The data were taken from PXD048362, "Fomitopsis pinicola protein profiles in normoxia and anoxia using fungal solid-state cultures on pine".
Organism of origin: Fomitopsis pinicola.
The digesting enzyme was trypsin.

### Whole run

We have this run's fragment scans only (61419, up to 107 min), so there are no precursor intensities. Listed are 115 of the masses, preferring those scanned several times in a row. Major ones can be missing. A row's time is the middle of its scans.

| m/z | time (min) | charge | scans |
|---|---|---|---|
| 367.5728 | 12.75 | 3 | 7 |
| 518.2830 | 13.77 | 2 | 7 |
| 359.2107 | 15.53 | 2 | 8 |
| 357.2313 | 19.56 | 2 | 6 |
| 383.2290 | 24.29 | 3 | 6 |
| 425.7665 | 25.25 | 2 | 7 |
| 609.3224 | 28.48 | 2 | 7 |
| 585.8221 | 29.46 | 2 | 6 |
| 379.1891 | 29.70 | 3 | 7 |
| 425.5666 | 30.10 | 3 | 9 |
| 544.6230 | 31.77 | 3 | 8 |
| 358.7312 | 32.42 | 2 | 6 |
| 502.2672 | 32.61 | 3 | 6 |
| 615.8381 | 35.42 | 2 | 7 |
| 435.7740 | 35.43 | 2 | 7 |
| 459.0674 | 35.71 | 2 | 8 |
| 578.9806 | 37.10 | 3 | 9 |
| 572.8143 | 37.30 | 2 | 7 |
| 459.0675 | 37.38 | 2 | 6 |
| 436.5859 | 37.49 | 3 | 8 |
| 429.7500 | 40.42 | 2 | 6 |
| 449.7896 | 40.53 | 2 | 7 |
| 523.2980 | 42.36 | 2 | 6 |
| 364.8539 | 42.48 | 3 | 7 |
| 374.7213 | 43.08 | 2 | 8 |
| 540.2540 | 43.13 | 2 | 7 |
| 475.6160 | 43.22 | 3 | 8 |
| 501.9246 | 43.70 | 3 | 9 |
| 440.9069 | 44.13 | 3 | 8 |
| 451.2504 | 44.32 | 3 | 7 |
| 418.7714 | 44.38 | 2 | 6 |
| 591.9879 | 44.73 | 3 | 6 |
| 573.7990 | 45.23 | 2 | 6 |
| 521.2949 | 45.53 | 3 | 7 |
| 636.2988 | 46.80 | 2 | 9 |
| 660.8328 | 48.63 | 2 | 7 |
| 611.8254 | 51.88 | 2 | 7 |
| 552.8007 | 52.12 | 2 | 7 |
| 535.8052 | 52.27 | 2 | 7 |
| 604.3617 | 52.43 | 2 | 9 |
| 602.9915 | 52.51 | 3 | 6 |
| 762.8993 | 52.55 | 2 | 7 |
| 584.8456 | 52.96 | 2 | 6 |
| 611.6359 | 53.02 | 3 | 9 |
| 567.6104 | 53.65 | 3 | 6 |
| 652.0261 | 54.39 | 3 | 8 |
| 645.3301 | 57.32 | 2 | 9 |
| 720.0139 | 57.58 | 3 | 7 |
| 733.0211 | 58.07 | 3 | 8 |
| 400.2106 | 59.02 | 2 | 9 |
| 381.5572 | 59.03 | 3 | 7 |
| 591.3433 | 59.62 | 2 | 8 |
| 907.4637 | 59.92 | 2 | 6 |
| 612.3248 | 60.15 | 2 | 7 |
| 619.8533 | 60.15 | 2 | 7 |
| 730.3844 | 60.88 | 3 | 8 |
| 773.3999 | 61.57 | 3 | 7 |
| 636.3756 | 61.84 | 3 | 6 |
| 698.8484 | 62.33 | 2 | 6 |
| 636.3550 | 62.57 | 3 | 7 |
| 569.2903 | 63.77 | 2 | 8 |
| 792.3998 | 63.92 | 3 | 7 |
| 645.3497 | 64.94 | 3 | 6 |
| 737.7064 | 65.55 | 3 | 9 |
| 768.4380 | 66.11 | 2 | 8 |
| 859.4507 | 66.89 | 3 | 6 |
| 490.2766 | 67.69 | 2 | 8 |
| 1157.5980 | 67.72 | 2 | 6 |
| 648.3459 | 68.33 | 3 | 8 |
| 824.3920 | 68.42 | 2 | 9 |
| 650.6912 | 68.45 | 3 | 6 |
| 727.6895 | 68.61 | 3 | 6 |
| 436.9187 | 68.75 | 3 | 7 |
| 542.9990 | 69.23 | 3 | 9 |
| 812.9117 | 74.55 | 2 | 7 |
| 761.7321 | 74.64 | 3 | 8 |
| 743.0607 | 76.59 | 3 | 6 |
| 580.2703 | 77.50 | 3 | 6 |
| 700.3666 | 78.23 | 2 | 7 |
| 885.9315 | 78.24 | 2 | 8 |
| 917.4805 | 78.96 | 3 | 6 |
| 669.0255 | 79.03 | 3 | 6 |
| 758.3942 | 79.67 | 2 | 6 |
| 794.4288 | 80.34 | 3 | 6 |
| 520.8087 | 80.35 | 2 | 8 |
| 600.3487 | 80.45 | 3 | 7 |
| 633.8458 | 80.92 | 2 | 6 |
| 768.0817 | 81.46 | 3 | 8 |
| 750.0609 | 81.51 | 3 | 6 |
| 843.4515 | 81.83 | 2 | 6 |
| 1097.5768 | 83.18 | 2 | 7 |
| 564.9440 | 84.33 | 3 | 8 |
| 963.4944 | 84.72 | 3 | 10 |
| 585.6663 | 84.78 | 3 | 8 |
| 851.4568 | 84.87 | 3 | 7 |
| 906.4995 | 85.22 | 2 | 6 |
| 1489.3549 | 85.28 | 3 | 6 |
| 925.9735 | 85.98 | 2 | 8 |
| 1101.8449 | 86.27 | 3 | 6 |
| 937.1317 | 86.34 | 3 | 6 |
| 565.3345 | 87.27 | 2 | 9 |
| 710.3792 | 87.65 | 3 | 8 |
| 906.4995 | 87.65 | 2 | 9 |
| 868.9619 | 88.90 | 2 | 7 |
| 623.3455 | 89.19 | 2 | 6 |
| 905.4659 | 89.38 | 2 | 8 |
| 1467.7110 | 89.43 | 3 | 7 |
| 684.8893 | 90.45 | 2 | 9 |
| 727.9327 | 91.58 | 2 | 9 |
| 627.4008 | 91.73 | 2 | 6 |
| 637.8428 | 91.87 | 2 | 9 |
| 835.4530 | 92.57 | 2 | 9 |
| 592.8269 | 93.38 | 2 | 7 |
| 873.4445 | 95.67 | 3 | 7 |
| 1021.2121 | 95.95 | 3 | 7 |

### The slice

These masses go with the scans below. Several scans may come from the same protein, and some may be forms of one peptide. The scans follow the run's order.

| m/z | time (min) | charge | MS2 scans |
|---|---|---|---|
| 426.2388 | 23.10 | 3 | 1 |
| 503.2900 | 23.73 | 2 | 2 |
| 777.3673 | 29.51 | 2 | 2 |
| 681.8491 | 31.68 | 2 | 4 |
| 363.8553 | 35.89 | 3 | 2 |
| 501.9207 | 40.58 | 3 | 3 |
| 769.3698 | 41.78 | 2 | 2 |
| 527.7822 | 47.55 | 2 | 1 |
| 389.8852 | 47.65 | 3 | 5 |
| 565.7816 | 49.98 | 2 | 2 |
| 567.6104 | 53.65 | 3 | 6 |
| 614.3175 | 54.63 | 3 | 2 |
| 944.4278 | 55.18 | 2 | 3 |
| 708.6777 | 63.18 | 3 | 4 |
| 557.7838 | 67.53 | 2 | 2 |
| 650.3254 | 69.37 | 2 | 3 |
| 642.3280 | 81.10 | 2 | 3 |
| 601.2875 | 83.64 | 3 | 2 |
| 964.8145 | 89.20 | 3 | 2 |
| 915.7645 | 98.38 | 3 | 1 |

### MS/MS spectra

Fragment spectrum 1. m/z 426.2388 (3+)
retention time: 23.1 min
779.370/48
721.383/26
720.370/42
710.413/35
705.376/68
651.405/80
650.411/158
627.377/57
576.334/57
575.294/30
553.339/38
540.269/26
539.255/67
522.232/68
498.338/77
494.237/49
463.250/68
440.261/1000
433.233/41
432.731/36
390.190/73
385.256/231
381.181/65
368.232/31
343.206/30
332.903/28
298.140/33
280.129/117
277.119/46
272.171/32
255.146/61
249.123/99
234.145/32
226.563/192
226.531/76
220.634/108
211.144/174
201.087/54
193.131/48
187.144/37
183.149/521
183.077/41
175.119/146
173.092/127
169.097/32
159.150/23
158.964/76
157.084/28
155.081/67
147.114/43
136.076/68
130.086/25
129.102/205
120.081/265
Peak identities: {"175.12": "y1 +R", "385.26": "y3 +PI", "193.13": "y3^2+", "498.34": "y4 +L", "627.38": "y5 +E", "522.23": "b4", "779.37": "b6 +KE", "390.19": "b6^2+", "368.23": "y3-NH3", "381.18": "b6-H2O^2+", "494.24": "a4", "136.08": "imm. Y"}
Call: DRSYKELPIR - 0.99
Protein: Probable threonine--tRNA ligase, cytoplasmic (FOMPIDRAFT_1026618, S8F2H6, Fomitopsis schrenkii)

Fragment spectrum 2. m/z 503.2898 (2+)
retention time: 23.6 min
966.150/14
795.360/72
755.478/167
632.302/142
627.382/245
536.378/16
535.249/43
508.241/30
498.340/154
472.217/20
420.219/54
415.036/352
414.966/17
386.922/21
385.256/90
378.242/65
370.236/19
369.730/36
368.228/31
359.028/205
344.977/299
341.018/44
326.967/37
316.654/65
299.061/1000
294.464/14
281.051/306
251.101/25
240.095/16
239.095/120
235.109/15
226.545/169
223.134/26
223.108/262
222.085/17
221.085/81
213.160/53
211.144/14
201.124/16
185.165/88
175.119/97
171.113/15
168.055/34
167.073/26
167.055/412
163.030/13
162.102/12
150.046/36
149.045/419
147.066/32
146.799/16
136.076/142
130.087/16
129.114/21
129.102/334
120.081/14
Compared with scan 1, the neutral mass is about 271.13 Da lighter. The peaks in common include scan 1's y1, y3, y4 and y5. Shifted by that mass: that scan's b4 to 251.10 (b2 here), b6 to 508.24 (b4 here).
Peak identities: {"175.12": "y1 +R", "385.26": "y3 +PI", "498.34": "y4 +L", "627.38": "y5 +E", "755.48": "y6 +K", "378.24": "y6^2+", "251.10": "b2 +SY", "508.24": "b4 +KE", "368.23": "y3-NH3", "369.73": "y6-NH3^2+", "223.11": "a2", "129.11": "imm. R", "136.08": "imm. Y"}
Call: SYKELPIR - 0.99
Protein: Probable threonine--tRNA ligase, cytoplasmic (FOMPIDRAFT_1026618, S8F2H6, Fomitopsis schrenkii)
Probably co-isolated: VIYPDGSTR/2 at m/z 504.26, with b2 213.16, y4 420.22, y5 535.25, y6 632.30, y7 795.36

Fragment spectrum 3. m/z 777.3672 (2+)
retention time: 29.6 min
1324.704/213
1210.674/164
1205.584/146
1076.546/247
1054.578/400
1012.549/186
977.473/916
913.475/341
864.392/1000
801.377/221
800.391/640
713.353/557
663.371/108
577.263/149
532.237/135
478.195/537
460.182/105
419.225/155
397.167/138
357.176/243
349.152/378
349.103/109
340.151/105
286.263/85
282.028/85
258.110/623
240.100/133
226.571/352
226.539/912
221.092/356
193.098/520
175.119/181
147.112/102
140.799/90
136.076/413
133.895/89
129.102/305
Peak identities: {"147.11": "y1 +K", "419.23": "y4 +SNA", "864.39": "y8", "977.47": "y9 +I", "1076.55": "y10 +V", "1205.58": "y11 +E", "221.09": "b2 +GY", "349.15": "b3 +Q", "478.20": "b4 +E", "577.26": "b5 +V", "129.10": "y1-H2O", "800.39": "y8-CH4SO", "913.48": "y9-CH4SO", "1012.55": "y10-CH4SO", "460.18": "b4-H2O", "193.10": "a2", "240.10": "internal QE-H2O", "258.11": "internal QE", "357.18": "internal QEV", "136.08": "imm. Y"}
Call: GYQEVISPNM(+15.99)SNAK - 0.99
Protein: Probable threonine--tRNA ligase, cytoplasmic (FOMPIDRAFT_1026618, S8F2H6, Fomitopsis schrenkii)

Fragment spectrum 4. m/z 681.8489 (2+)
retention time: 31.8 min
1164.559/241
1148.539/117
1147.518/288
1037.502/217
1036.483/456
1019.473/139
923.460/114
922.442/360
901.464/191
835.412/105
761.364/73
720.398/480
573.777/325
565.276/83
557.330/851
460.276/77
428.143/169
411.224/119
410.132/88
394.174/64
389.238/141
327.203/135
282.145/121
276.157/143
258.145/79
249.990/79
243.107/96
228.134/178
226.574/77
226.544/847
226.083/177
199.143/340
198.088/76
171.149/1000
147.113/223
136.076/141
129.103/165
Peak identities: {"147.11": "y1 +K", "276.16": "y2 +E", "389.24": "y3 +L", "460.28": "y4 +A", "557.33": "y5 +P", "720.40": "y6 +Y", "835.41": "y7 +D", "922.44": "y8 +S", "1036.48": "y9 +N", "1164.56": "y10 +Q", "199.14": "b2 +VV", "327.20": "b3 +Q", "129.10": "y1-H2O", "258.15": "y2-H2O", "1019.47": "y9-NH3", "1147.52": "y10-NH3", "573.78": "y10-H2O^2+", "171.15": "a2", "228.13": "internal VQ", "243.11": "internal QN", "411.22": "internal PALE", "136.08": "imm. Y"}
Call: VVQNSDYPALEK - 0.99
Protein: Probable threonine--tRNA ligase, cytoplasmic (FOMPIDRAFT_1026618, S8F2H6, Fomitopsis schrenkii)

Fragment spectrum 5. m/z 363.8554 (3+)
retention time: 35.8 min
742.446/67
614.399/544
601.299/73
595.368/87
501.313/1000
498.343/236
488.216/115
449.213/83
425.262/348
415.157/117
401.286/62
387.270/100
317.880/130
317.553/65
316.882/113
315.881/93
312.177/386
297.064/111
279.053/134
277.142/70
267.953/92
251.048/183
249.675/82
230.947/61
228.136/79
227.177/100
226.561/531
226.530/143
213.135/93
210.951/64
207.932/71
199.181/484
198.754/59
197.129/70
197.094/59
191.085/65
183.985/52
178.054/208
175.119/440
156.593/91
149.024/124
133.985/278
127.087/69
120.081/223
Peak identities: {"175.12": "y1 +R", "312.18": "y2 +H", "156.59": "y2^2+", "425.26": "y3 +L", "213.14": "y3^2+", "595.37": "y5 +GI", "488.22": "b5-CH4SO", "601.30": "b6-CH4SO", "449.21": "b8-H2O^2+", "191.09": "a2", "120.08": "imm. F"}
Call: M(+15.99)AEFGILHR - 0.99
Protein: Probable threonine--tRNA ligase, cytoplasmic (FOMPIDRAFT_1026618, S8F2H6, Fomitopsis schrenkii)

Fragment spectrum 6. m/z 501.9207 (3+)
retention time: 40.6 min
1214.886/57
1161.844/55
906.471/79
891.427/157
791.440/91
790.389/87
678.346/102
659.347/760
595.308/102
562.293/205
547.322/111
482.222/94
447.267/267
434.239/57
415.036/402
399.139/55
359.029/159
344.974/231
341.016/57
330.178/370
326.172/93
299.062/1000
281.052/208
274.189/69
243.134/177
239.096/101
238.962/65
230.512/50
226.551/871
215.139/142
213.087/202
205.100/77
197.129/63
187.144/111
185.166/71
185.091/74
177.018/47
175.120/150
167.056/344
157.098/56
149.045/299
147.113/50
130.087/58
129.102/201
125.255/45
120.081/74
Peak identities: {"175.12": "y1 +R", "447.27": "y4 +GSK", "562.29": "y5 +D", "659.35": "y6 +P", "330.18": "y6^2+", "790.39": "y7 +M", "891.43": "y8 +T", "482.22": "b4-H2O", "595.31": "b5-H2O"}
Call: QEIEITMPDGSKR - 0.99
Protein: Probable threonine--tRNA ligase, cytoplasmic (FOMPIDRAFT_1026618, S8F2H6, Fomitopsis schrenkii)

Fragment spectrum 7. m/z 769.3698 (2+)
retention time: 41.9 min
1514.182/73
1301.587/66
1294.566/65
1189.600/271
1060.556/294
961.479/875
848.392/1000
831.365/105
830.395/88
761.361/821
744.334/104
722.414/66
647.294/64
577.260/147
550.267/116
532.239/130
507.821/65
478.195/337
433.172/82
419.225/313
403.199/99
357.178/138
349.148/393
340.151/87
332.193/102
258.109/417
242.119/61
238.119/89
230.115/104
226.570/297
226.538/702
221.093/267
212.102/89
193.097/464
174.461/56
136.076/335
Against scan 3, the neutral mass is about 15.99 Da lighter. The peaks in common include that scan's b2, b3, b4, b5 and y4. Moved by the same mass: scan 3's y8 to 848.39, y9 to 961.48, y10 to 1060.56, y11 to 1189.60.
Peak identities: {"332.19": "y3 +NAK", "419.23": "y4 +S", "550.27": "y5 +M", "761.36": "y7 +PN", "848.39": "y8 +S", "961.48": "y9 +I", "1060.56": "y10 +V", "1189.60": "y11 +E", "221.09": "b2 +GY", "349.15": "b3 +Q", "478.20": "b4 +E", "577.26": "b5 +V", "744.33": "y7-NH3", "830.40": "y8-H2O", "831.37": "y8-NH3", "193.10": "a2", "212.10": "internal PN", "230.12": "internal QE-CO", "258.11": "internal QE", "357.18": "internal QEV", "136.08": "imm. Y"}
Call: GYQEVISPNMSNAK - 0.99
Protein: Probable threonine--tRNA ligase, cytoplasmic (FOMPIDRAFT_1026618, S8F2H6, Fomitopsis schrenkii)

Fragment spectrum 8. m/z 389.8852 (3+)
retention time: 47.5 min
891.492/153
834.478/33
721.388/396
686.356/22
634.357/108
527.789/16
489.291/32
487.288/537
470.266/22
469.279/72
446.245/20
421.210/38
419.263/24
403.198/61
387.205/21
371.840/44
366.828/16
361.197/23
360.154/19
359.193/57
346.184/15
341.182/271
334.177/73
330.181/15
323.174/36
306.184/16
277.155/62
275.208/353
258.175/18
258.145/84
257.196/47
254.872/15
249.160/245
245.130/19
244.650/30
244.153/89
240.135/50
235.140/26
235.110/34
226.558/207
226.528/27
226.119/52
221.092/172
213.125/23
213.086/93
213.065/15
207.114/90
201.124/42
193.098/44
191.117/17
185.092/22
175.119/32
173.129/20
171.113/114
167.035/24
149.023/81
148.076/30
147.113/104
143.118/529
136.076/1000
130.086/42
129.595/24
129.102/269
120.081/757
Peak identities: {"147.11": "y1 +K", "275.21": "y2 +K", "487.29": "y4 +PD", "634.36": "y5 +F", "721.39": "y6 +S", "361.20": "y6^2+", "834.48": "y7 +I", "891.49": "y8 +G", "446.25": "y8^2+", "277.16": "b2 +IY", "334.18": "b3 +G", "129.10": "y1-H2O", "130.09": "y1-NH3", "257.20": "y2-H2O", "129.60": "y2-NH3^2+", "469.28": "y4-H2O", "470.27": "y4-NH3", "235.14": "y4-H2O^2+", "249.16": "a2", "306.18": "a3", "143.12": "internal GI-CO", "171.11": "internal GI", "173.13": "internal IS-CO", "185.09": "internal PD-CO", "193.10": "internal YG-CO", "201.12": "internal IS", "213.09": "internal PD", "221.09": "internal YG", "240.14": "internal GIS-H2O", "245.13": "internal FP", "258.15": "internal GIS", "341.18": "internal PDK", "360.15": "internal FPD", "421.21": "internal YGIS", "120.08": "imm. F", "136.08": "imm. Y"}
Call: IYGISFPDKK - 0.99
Protein: Probable threonine--tRNA ligase, cytoplasmic (FOMPIDRAFT_1026618, S8F2H6, Fomitopsis schrenkii)

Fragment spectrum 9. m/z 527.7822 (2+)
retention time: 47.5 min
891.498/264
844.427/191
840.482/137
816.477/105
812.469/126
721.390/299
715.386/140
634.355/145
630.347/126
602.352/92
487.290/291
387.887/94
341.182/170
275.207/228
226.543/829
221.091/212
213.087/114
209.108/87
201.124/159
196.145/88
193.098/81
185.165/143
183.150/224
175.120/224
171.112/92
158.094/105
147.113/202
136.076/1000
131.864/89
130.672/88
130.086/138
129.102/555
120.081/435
Relative to scan 8, this peptide measures about 113.08 Da lighter. Recurring here: scan 8's y1, y2, y4, y5, y6 and y8. Moved by the same mass: that scan's b3 to 221.09 (b2 here).
Peak identities: {"147.11": "y1 +K", "275.21": "y2 +K", "487.29": "y4 +PD", "634.36": "y5 +F", "721.39": "y6 +S", "891.50": "y8 +GI", "221.09": "b2 +YG", "129.10": "y1-H2O", "130.09": "y1-NH3", "193.10": "a2", "171.11": "internal GI", "201.12": "internal IS", "213.09": "internal PD", "341.18": "internal PDK", "120.08": "imm. F", "136.08": "imm. Y"}
Call: YGISFPDKK - 0.99
Protein: Probable threonine--tRNA ligase, cytoplasmic (FOMPIDRAFT_1026618, S8F2H6, Fomitopsis schrenkii)

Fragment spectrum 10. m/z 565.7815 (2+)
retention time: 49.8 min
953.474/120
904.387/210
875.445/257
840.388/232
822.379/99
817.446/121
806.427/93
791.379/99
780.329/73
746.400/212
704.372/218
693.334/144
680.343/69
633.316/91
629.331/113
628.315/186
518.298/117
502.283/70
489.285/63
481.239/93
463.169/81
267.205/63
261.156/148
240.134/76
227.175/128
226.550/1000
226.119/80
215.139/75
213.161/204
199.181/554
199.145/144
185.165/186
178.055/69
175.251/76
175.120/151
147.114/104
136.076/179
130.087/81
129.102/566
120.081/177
Peak identities: {"147.11": "y1 +K", "261.16": "y2 +N", "481.24": "y4 +GY", "628.32": "y5 +F", "904.39": "y7 +EM(+15.99)", "227.18": "b2 +LL", "129.10": "y1-H2O", "130.09": "y1-NH3", "840.39": "y7-CH4SO", "953.47": "y8-CH4SO", "199.18": "a2", "120.08": "imm. F", "136.08": "imm. Y"}
Call: LLEM(+15.99)FGYNK - 0.99
Protein: Probable threonine--tRNA ligase, cytoplasmic (FOMPIDRAFT_1026618, S8F2H6, Fomitopsis schrenkii)

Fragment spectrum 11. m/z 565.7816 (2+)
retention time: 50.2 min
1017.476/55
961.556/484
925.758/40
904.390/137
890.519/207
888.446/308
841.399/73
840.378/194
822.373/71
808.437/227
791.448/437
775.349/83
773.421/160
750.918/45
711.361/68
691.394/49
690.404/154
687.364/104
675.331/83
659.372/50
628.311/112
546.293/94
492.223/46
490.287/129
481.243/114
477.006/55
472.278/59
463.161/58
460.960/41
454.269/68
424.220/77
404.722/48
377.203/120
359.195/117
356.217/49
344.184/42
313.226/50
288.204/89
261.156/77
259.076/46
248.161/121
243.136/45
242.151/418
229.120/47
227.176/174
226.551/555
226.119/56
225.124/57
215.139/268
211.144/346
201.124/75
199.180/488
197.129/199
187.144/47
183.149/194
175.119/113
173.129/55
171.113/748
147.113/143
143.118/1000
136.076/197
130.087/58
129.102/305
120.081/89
Same precursor as scan 10 and at about the same time. The peaks in common include scan 10's b2, y1, y2, y4, y5 and y7.
Peak identities: {"147.11": "y1 +K", "261.16": "y2 +N", "424.22": "y3 +Y", "481.24": "y4 +G", "628.31": "y5 +F", "775.35": "y6 +M(+15.99)", "904.39": "y7 +E", "1017.48": "y8 +L", "227.18": "b2 +LL", "356.22": "b3 +E", "129.10": "y1-H2O", "130.09": "y1-NH3", "199.18": "a2", "120.08": "imm. F", "136.08": "imm. Y"}
Call: LLEM(+15.99)FGYNK - 0.99
Protein: Probable threonine--tRNA ligase, cytoplasmic (FOMPIDRAFT_1026618, S8F2H6, Fomitopsis schrenkii)

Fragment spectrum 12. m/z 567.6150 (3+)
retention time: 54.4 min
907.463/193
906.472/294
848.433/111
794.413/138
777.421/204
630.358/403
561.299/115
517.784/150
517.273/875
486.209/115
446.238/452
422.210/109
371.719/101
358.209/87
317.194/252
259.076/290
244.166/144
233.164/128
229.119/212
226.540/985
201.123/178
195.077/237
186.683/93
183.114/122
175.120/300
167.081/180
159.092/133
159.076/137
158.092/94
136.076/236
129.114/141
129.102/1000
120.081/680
Peak identities: {"175.12": "y1 +R", "317.19": "y3 +AA", "446.24": "y4 +E", "517.27": "y5 +A", "630.36": "y6 +L", "777.42": "y7 +F", "906.47": "y8 +E", "517.78": "y9^2+ +K", "158.09": "y1-NH3", "259.08": "b2-NH3", "486.21": "b4-H2O", "201.12": "internal VE-CO", "229.12": "internal VE", "120.08": "imm. F", "129.11": "imm. R", "136.08": "imm. Y"}
Call: QM(+15.99)VEYKEFLAEAAR - 0.99
Protein: Probable threonine--tRNA ligase, cytoplasmic (FOMPIDRAFT_1026618, S8F2H6, Fomitopsis schrenkii)

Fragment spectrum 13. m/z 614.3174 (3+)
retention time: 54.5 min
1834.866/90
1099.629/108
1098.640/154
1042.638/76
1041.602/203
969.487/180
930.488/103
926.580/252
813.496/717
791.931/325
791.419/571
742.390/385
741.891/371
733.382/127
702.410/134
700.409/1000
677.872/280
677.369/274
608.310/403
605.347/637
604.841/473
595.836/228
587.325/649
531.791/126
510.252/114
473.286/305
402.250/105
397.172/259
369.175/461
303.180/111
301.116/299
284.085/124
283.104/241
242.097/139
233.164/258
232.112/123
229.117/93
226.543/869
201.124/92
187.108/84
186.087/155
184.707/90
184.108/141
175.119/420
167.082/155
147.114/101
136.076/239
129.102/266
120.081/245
Peak identities: {"175.12": "y1 +R", "402.25": "y3 +AR", "473.29": "y4 +A", "531.79": "y9^2+", "595.84": "y10^2+ +K", "677.37": "y11^2+ +Y", "741.89": "y12^2+ +E", "791.42": "y13^2+ +V", "587.33": "y10-NH3^2+", "733.38": "y12-NH3^2+", "242.10": "b2-H2O", "232.11": "a2", "608.31": "prec-H2O^3+", "120.08": "imm. F", "136.08": "imm. Y", "677.87": "y11^2+ isotope", "742.39": "y12^2+ isotope"}
Call: QMVEYKEFLAEAARR - 0.99
Protein: Probable threonine--tRNA ligase, cytoplasmic (FOMPIDRAFT_1026618, S8F2H6, Fomitopsis schrenkii)
Probably co-isolated: QGDILLNAVQR/2 at m/z 613.85, with b2 186.09, b3 301.12, y2 303.18, y6 700.41, y7 813.50, y8 926.58, y9 1041.60

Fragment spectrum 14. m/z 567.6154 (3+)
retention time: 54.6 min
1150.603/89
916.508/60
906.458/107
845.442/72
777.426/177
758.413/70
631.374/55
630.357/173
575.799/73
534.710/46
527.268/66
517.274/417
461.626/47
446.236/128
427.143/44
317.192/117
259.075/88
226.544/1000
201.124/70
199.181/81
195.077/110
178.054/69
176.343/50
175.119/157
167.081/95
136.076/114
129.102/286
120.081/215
Same precursor as scan 12 and at about the same time. Recurring here: scan 12's y1, y3, y4, y5, y6 and y7.
Peak identities: {"175.12": "y1 +R", "317.19": "y3 +AA", "446.24": "y4 +E", "517.27": "y5 +A", "630.36": "y6 +L", "777.43": "y7 +F", "259.08": "b2-NH3", "120.08": "imm. F", "136.08": "imm. Y"}
Call: QM(+15.99)VEYKEFLAEAAR - 0.99
Protein: Probable threonine--tRNA ligase, cytoplasmic (FOMPIDRAFT_1026618, S8F2H6, Fomitopsis schrenkii)

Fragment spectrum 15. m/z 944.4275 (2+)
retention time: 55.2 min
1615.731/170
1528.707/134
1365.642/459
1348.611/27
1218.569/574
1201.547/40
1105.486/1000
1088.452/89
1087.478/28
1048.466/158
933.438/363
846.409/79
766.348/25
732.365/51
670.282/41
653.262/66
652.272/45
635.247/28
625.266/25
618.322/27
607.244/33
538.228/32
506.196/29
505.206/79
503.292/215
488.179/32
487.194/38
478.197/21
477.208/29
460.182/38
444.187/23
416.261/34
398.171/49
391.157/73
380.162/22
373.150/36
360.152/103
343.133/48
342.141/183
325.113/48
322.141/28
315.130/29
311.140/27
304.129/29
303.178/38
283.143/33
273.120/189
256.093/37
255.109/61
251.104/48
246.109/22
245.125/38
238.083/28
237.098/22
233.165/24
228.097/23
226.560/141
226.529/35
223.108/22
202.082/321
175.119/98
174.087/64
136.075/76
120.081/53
Peak identities: {"175.12": "y1 +R", "303.18": "y2 +Q", "416.26": "y3 +L", "503.29": "y4 +S", "618.32": "y5 +D", "732.37": "y6 +N", "846.41": "y7 +N", "933.44": "y8 +S", "1048.47": "y9 +D", "1105.49": "y10 +G", "1218.57": "y11 +L", "1365.64": "y12 +F", "1528.71": "y13 +Y", "1615.73": "y14 +S", "202.08": "b2 +NS", "273.12": "b3 +A", "360.15": "b4 +S", "670.28": "b6 +YF", "1087.48": "y10-H2O", "1088.45": "y10-NH3", "1201.55": "y11-NH3", "1348.61": "y12-NH3", "255.11": "b3-H2O", "256.09": "b3-NH3", "342.14": "b4-H2O", "505.21": "b5-H2O", "652.27": "b6-H2O", "653.26": "b6-NH3", "766.35": "b7-NH3", "174.09": "a2", "245.13": "a3", "223.11": "internal SY-CO", "228.10": "internal SAS-H2O", "246.11": "internal SAS", "251.10": "internal SY", "283.14": "internal YF-CO", "304.13": "internal ASY-H2O", "311.14": "internal YF", "322.14": "internal ASY", "380.16": "internal SYF-H2O", "398.17": "internal SYF", "120.08": "imm. F", "136.08": "imm. Y"}
Call: NSASYFLGDSNNDSLQR - 0.99
Protein: Probable threonine--tRNA ligase, cytoplasmic (FOMPIDRAFT_1026618, S8F2H6, Fomitopsis schrenkii)

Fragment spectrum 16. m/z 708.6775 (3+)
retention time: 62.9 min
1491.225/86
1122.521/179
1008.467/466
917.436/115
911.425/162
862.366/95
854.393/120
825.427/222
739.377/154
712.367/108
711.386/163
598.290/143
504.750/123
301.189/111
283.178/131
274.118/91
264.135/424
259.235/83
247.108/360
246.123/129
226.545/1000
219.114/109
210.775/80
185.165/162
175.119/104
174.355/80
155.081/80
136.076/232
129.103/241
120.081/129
Peak identities: {"301.19": "y3 +GPK", "739.38": "y7", "854.39": "y8 +D", "911.43": "y9 +G", "1008.47": "y10 +P", "504.75": "y10^2+", "1122.52": "y11 +N", "129.10": "y1-H2O", "283.18": "y3-H2O", "274.12": "b2-H2O", "598.29": "b10-H2O^2+", "264.14": "a2", "155.08": "internal PG", "219.11": "internal AF", "711.39": "internal PGKWEL", "120.08": "imm. F", "136.08": "imm. Y"}
Call: QYPGKWELNPGDGAFYGPK - 0.90
Protein: Probable threonine--tRNA ligase, cytoplasmic (FOMPIDRAFT_1026618, S8F2H6, Fomitopsis schrenkii)

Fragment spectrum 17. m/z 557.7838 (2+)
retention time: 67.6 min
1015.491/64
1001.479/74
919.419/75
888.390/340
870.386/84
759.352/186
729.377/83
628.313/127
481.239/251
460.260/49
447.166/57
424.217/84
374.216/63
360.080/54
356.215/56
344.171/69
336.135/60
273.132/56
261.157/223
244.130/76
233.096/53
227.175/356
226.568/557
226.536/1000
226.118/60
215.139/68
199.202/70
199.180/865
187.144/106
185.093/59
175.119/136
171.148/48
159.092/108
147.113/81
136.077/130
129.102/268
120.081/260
Relative to scan 10, the neutral mass is about 16.00 Da lighter. The peaks in common include that scan's b2, y1, y2, y4 and y5. Shifted by that mass: that scan's y7 to 888.39.
Peak identities: {"147.11": "y1 +K", "261.16": "y2 +N", "424.22": "y3 +Y", "481.24": "y4 +G", "628.31": "y5 +F", "759.35": "y6 +M", "888.39": "y7 +E", "1001.48": "y8 +L", "227.18": "b2 +LL", "356.22": "b3 +E", "129.10": "y1-H2O", "244.13": "y2-NH3", "870.39": "y7-H2O", "199.18": "a2", "336.14": "internal MFG", "120.08": "imm. F", "136.08": "imm. Y"}
Call: LLEMFGYNK - 0.99
Protein: Probable threonine--tRNA ligase, cytoplasmic (FOMPIDRAFT_1026618, S8F2H6, Fomitopsis schrenkii)

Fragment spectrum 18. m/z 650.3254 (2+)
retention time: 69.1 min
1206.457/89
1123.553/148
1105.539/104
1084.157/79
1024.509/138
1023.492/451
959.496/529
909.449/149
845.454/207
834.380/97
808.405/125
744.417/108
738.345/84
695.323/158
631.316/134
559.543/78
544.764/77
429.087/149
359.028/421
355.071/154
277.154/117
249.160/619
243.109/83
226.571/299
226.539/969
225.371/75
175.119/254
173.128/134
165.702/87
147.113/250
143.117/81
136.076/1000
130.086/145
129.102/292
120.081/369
Peak identities: {"175.12": "y1 +R", "695.32": "y5", "808.41": "y6 +L", "909.45": "y7 +T", "1023.49": "y8 +N", "277.15": "b2 +IY", "845.45": "y7-CH4SO", "959.50": "y8-CH4SO", "249.16": "a2", "136.08": "imm. Y"}
Call: IYNTLM(+15.99)ELMR - 0.65; else IYNTLMELM(+15.99)R - 0.35
Protein: Probable threonine--tRNA ligase, cytoplasmic (FOMPIDRAFT_1026618, S8F2H6, Fomitopsis schrenkii)

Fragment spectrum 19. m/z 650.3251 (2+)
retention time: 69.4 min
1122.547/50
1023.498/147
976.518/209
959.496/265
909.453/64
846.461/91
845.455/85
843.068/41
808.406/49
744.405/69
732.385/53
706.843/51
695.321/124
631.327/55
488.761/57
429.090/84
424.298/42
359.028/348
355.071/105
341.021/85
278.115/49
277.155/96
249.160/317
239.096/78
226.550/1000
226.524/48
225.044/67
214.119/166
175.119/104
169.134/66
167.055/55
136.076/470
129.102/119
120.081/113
Peak identities: {"175.12": "y1 +R", "695.32": "y5", "808.41": "y6 +L", "909.45": "y7 +T", "1023.50": "y8 +N", "277.16": "b2 +IY", "631.33": "y5-CH4SO", "744.41": "y6-CH4SO", "845.46": "y7-CH4SO", "959.50": "y8-CH4SO", "249.16": "a2", "136.08": "imm. Y", "846.46": "y7-CH4SO isotope"}
Call: IYNTLMELM(+15.99)R - 0.55; else IYNTLM(+15.99)ELMR - 0.45
Protein: Probable threonine--tRNA ligase, cytoplasmic (FOMPIDRAFT_1026618, S8F2H6, Fomitopsis schrenkii)

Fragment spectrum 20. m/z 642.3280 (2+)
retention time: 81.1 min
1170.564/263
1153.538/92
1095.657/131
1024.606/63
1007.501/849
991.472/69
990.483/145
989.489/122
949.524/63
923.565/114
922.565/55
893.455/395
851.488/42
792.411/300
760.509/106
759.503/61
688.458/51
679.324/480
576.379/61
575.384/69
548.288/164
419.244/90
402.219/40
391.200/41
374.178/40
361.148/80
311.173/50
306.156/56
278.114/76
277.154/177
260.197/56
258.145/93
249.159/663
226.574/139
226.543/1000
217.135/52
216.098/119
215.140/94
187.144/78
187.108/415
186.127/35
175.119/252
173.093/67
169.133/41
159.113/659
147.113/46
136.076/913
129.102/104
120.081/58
Peak identities: {"175.12": "y1 +R", "306.16": "y2 +M", "419.24": "y3 +L", "548.29": "y4 +E", "679.32": "y5 +M", "792.41": "y6 +L", "893.46": "y7 +T", "1007.50": "y8 +N", "1170.56": "y9 +Y", "277.15": "b2 +IY", "391.20": "b3 +N", "402.22": "y3-NH3", "989.49": "y8-H2O", "990.48": "y8-NH3", "1153.54": "y9-NH3", "374.18": "b3-NH3", "249.16": "a2", "187.14": "internal TL-CO", "215.14": "internal TL", "216.10": "internal NT", "278.11": "internal YN", "136.08": "imm. Y"}
Call: IYNTLMELMR - 0.99
Protein: Probable threonine--tRNA ligase, cytoplasmic (FOMPIDRAFT_1026618, S8F2H6, Fomitopsis schrenkii)
Probably co-isolated: SVATYAITTLLK/2 at m/z 640.88, with y1 147.11, b2 187.11, b3 258.15, y2 260.20, y6 688.46, y7 759.50, y8 922.57

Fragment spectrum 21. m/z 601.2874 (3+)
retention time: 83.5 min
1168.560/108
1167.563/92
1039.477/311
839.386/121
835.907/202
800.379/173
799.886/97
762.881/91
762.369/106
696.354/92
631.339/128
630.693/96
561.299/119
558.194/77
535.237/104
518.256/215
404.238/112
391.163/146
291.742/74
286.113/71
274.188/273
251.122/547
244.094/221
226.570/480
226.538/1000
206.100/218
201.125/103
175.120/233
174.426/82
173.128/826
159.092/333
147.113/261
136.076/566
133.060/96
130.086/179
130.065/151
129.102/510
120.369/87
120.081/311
Peak identities: {"147.11": "y1 +K", "561.30": "y4 +EWV", "839.39": "y6 +YD", "1039.48": "y8 +AE", "1167.56": "y9 +K", "762.37": "y12^2+ +DQL", "835.91": "y13^2+ +F", "129.10": "y1-H2O", "130.09": "y1-NH3", "696.35": "y11-NH3^2+", "251.12": "a2", "391.16": "internal FDQ", "120.08": "imm. F", "136.08": "imm. Y", "159.09": "imm. W", "1168.56": "y9 isotope"}
Call: MFDQLKAEYDEWVK - 0.99
Protein: Probable threonine--tRNA ligase, cytoplasmic (FOMPIDRAFT_1026618, S8F2H6, Fomitopsis schrenkii)

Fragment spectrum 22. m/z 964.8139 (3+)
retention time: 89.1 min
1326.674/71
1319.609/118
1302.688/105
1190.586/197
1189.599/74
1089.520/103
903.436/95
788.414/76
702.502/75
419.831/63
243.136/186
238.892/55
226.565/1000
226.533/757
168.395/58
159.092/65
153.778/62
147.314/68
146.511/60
Peak identities: {"788.41": "y7", "903.44": "y8 +D", "1089.52": "y9 +W", "1190.59": "y10 +T", "1319.61": "y11 +E", "243.14": "b2 +LE", "1189.60": "b10", "1302.69": "b11 +L", "159.09": "imm. W"}
Call: LELSTRPDNYLGTIETWDEAEAQLK - 0.90
Protein: Probable threonine--tRNA ligase, cytoplasmic (FOMPIDRAFT_1026618, S8F2H6, Fomitopsis schrenkii)

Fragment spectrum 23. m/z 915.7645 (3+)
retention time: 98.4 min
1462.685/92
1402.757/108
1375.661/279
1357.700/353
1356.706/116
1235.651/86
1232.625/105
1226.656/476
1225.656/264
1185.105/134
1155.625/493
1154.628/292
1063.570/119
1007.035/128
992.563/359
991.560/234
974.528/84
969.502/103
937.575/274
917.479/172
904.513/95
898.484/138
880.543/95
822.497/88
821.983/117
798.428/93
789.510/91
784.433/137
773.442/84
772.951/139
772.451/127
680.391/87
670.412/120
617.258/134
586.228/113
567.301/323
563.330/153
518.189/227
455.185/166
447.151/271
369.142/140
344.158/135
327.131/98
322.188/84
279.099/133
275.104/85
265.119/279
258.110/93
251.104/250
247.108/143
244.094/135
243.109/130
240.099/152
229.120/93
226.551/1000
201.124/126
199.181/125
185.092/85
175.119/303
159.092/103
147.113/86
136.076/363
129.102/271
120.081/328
Peak identities: {"175.12": "y1 +R", "567.30": "y5", "680.39": "y6 +L", "974.53": "y8 +FF", "1375.66": "y12", "1462.69": "y13 +S", "258.11": "b2 +EQ", "240.10": "b2-H2O", "369.14": "b3-H2O", "120.08": "imm. F"}
Call: EQELFFFNDLSPGSC(+57.02)FFLPHGTR - 0.90
Protein: Probable threonine--tRNA ligase, cytoplasmic (FOMPIDRAFT_1026618, S8F2H6, Fomitopsis schrenkii)

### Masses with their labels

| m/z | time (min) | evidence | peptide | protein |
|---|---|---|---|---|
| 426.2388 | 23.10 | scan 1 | DRSYKELPIR | Probable threonine--tRNA ligase, cytoplasmic (S8F2H6) |
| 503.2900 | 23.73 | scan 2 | SYKELPIR | Probable threonine--tRNA ligase, cytoplasmic (S8F2H6) |
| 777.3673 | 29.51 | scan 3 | GYQEVISPNM(+15.99)SNAK | Probable threonine--tRNA ligase, cytoplasmic (S8F2H6) |
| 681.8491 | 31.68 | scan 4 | VVQNSDYPALEK | Probable threonine--tRNA ligase, cytoplasmic (S8F2H6) |
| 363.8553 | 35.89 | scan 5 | M(+15.99)AEFGILHR | Probable threonine--tRNA ligase, cytoplasmic (S8F2H6) |
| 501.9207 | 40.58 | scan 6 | QEIEITMPDGSKR | Probable threonine--tRNA ligase, cytoplasmic (S8F2H6) |
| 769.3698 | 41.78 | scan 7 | GYQEVISPNMSNAK | Probable threonine--tRNA ligase, cytoplasmic (S8F2H6) |
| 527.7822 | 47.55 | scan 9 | YGISFPDKK | Probable threonine--tRNA ligase, cytoplasmic (S8F2H6) |
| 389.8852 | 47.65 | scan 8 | IYGISFPDKK | Probable threonine--tRNA ligase, cytoplasmic (S8F2H6) |
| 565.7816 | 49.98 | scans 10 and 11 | LLEM(+15.99)FGYNK | Probable threonine--tRNA ligase, cytoplasmic (S8F2H6) |
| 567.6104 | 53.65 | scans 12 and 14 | QM(+15.99)VEYKEFLAEAAR | Probable threonine--tRNA ligase, cytoplasmic (S8F2H6) |
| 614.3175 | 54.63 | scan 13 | QMVEYKEFLAEAARR | Probable threonine--tRNA ligase, cytoplasmic (S8F2H6) |
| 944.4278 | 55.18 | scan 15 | NSASYFLGDSNNDSLQR | Probable threonine--tRNA ligase, cytoplasmic (S8F2H6) |
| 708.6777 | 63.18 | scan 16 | QYPGKWELNPGDGAFYGPK | Probable threonine--tRNA ligase, cytoplasmic (S8F2H6) |
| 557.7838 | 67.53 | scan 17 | LLEMFGYNK | Probable threonine--tRNA ligase, cytoplasmic (S8F2H6) |
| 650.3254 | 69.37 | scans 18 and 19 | IYNTLM(+15.99)ELMR (site uncertain) | Probable threonine--tRNA ligase, cytoplasmic (S8F2H6) |
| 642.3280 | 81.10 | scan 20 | IYNTLMELMR | Probable threonine--tRNA ligase, cytoplasmic (S8F2H6) |
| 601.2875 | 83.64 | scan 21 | MFDQLKAEYDEWVK | Probable threonine--tRNA ligase, cytoplasmic (S8F2H6) |
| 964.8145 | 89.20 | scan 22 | LELSTRPDNYLGTIETWDEAEAQLK | Probable threonine--tRNA ligase, cytoplasmic (S8F2H6) |
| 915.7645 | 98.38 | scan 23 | EQELFFFNDLSPGSC(+57.02)FFLPHGTR | Probable threonine--tRNA ligase, cytoplasmic (S8F2H6) |

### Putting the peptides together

- Scans 1, 2, 3, 4, 5, 6, 7, 8, 9, 10, 11, 12, 13, 14, 15, 16, 17, 18, 19, 20, 21, 22 and 23: 17 peptides of Probable threonine--tRNA ligase, cytoplasmic (FOMPIDRAFT_1026618, S8F2H6, Fomitopsis schrenkii). These scans cover residues 60-73, 78-90, 190-201, 223-231, 278-319, 327-359, 366-379, 422-440, 494-518 and 524-542 of its 728 residues.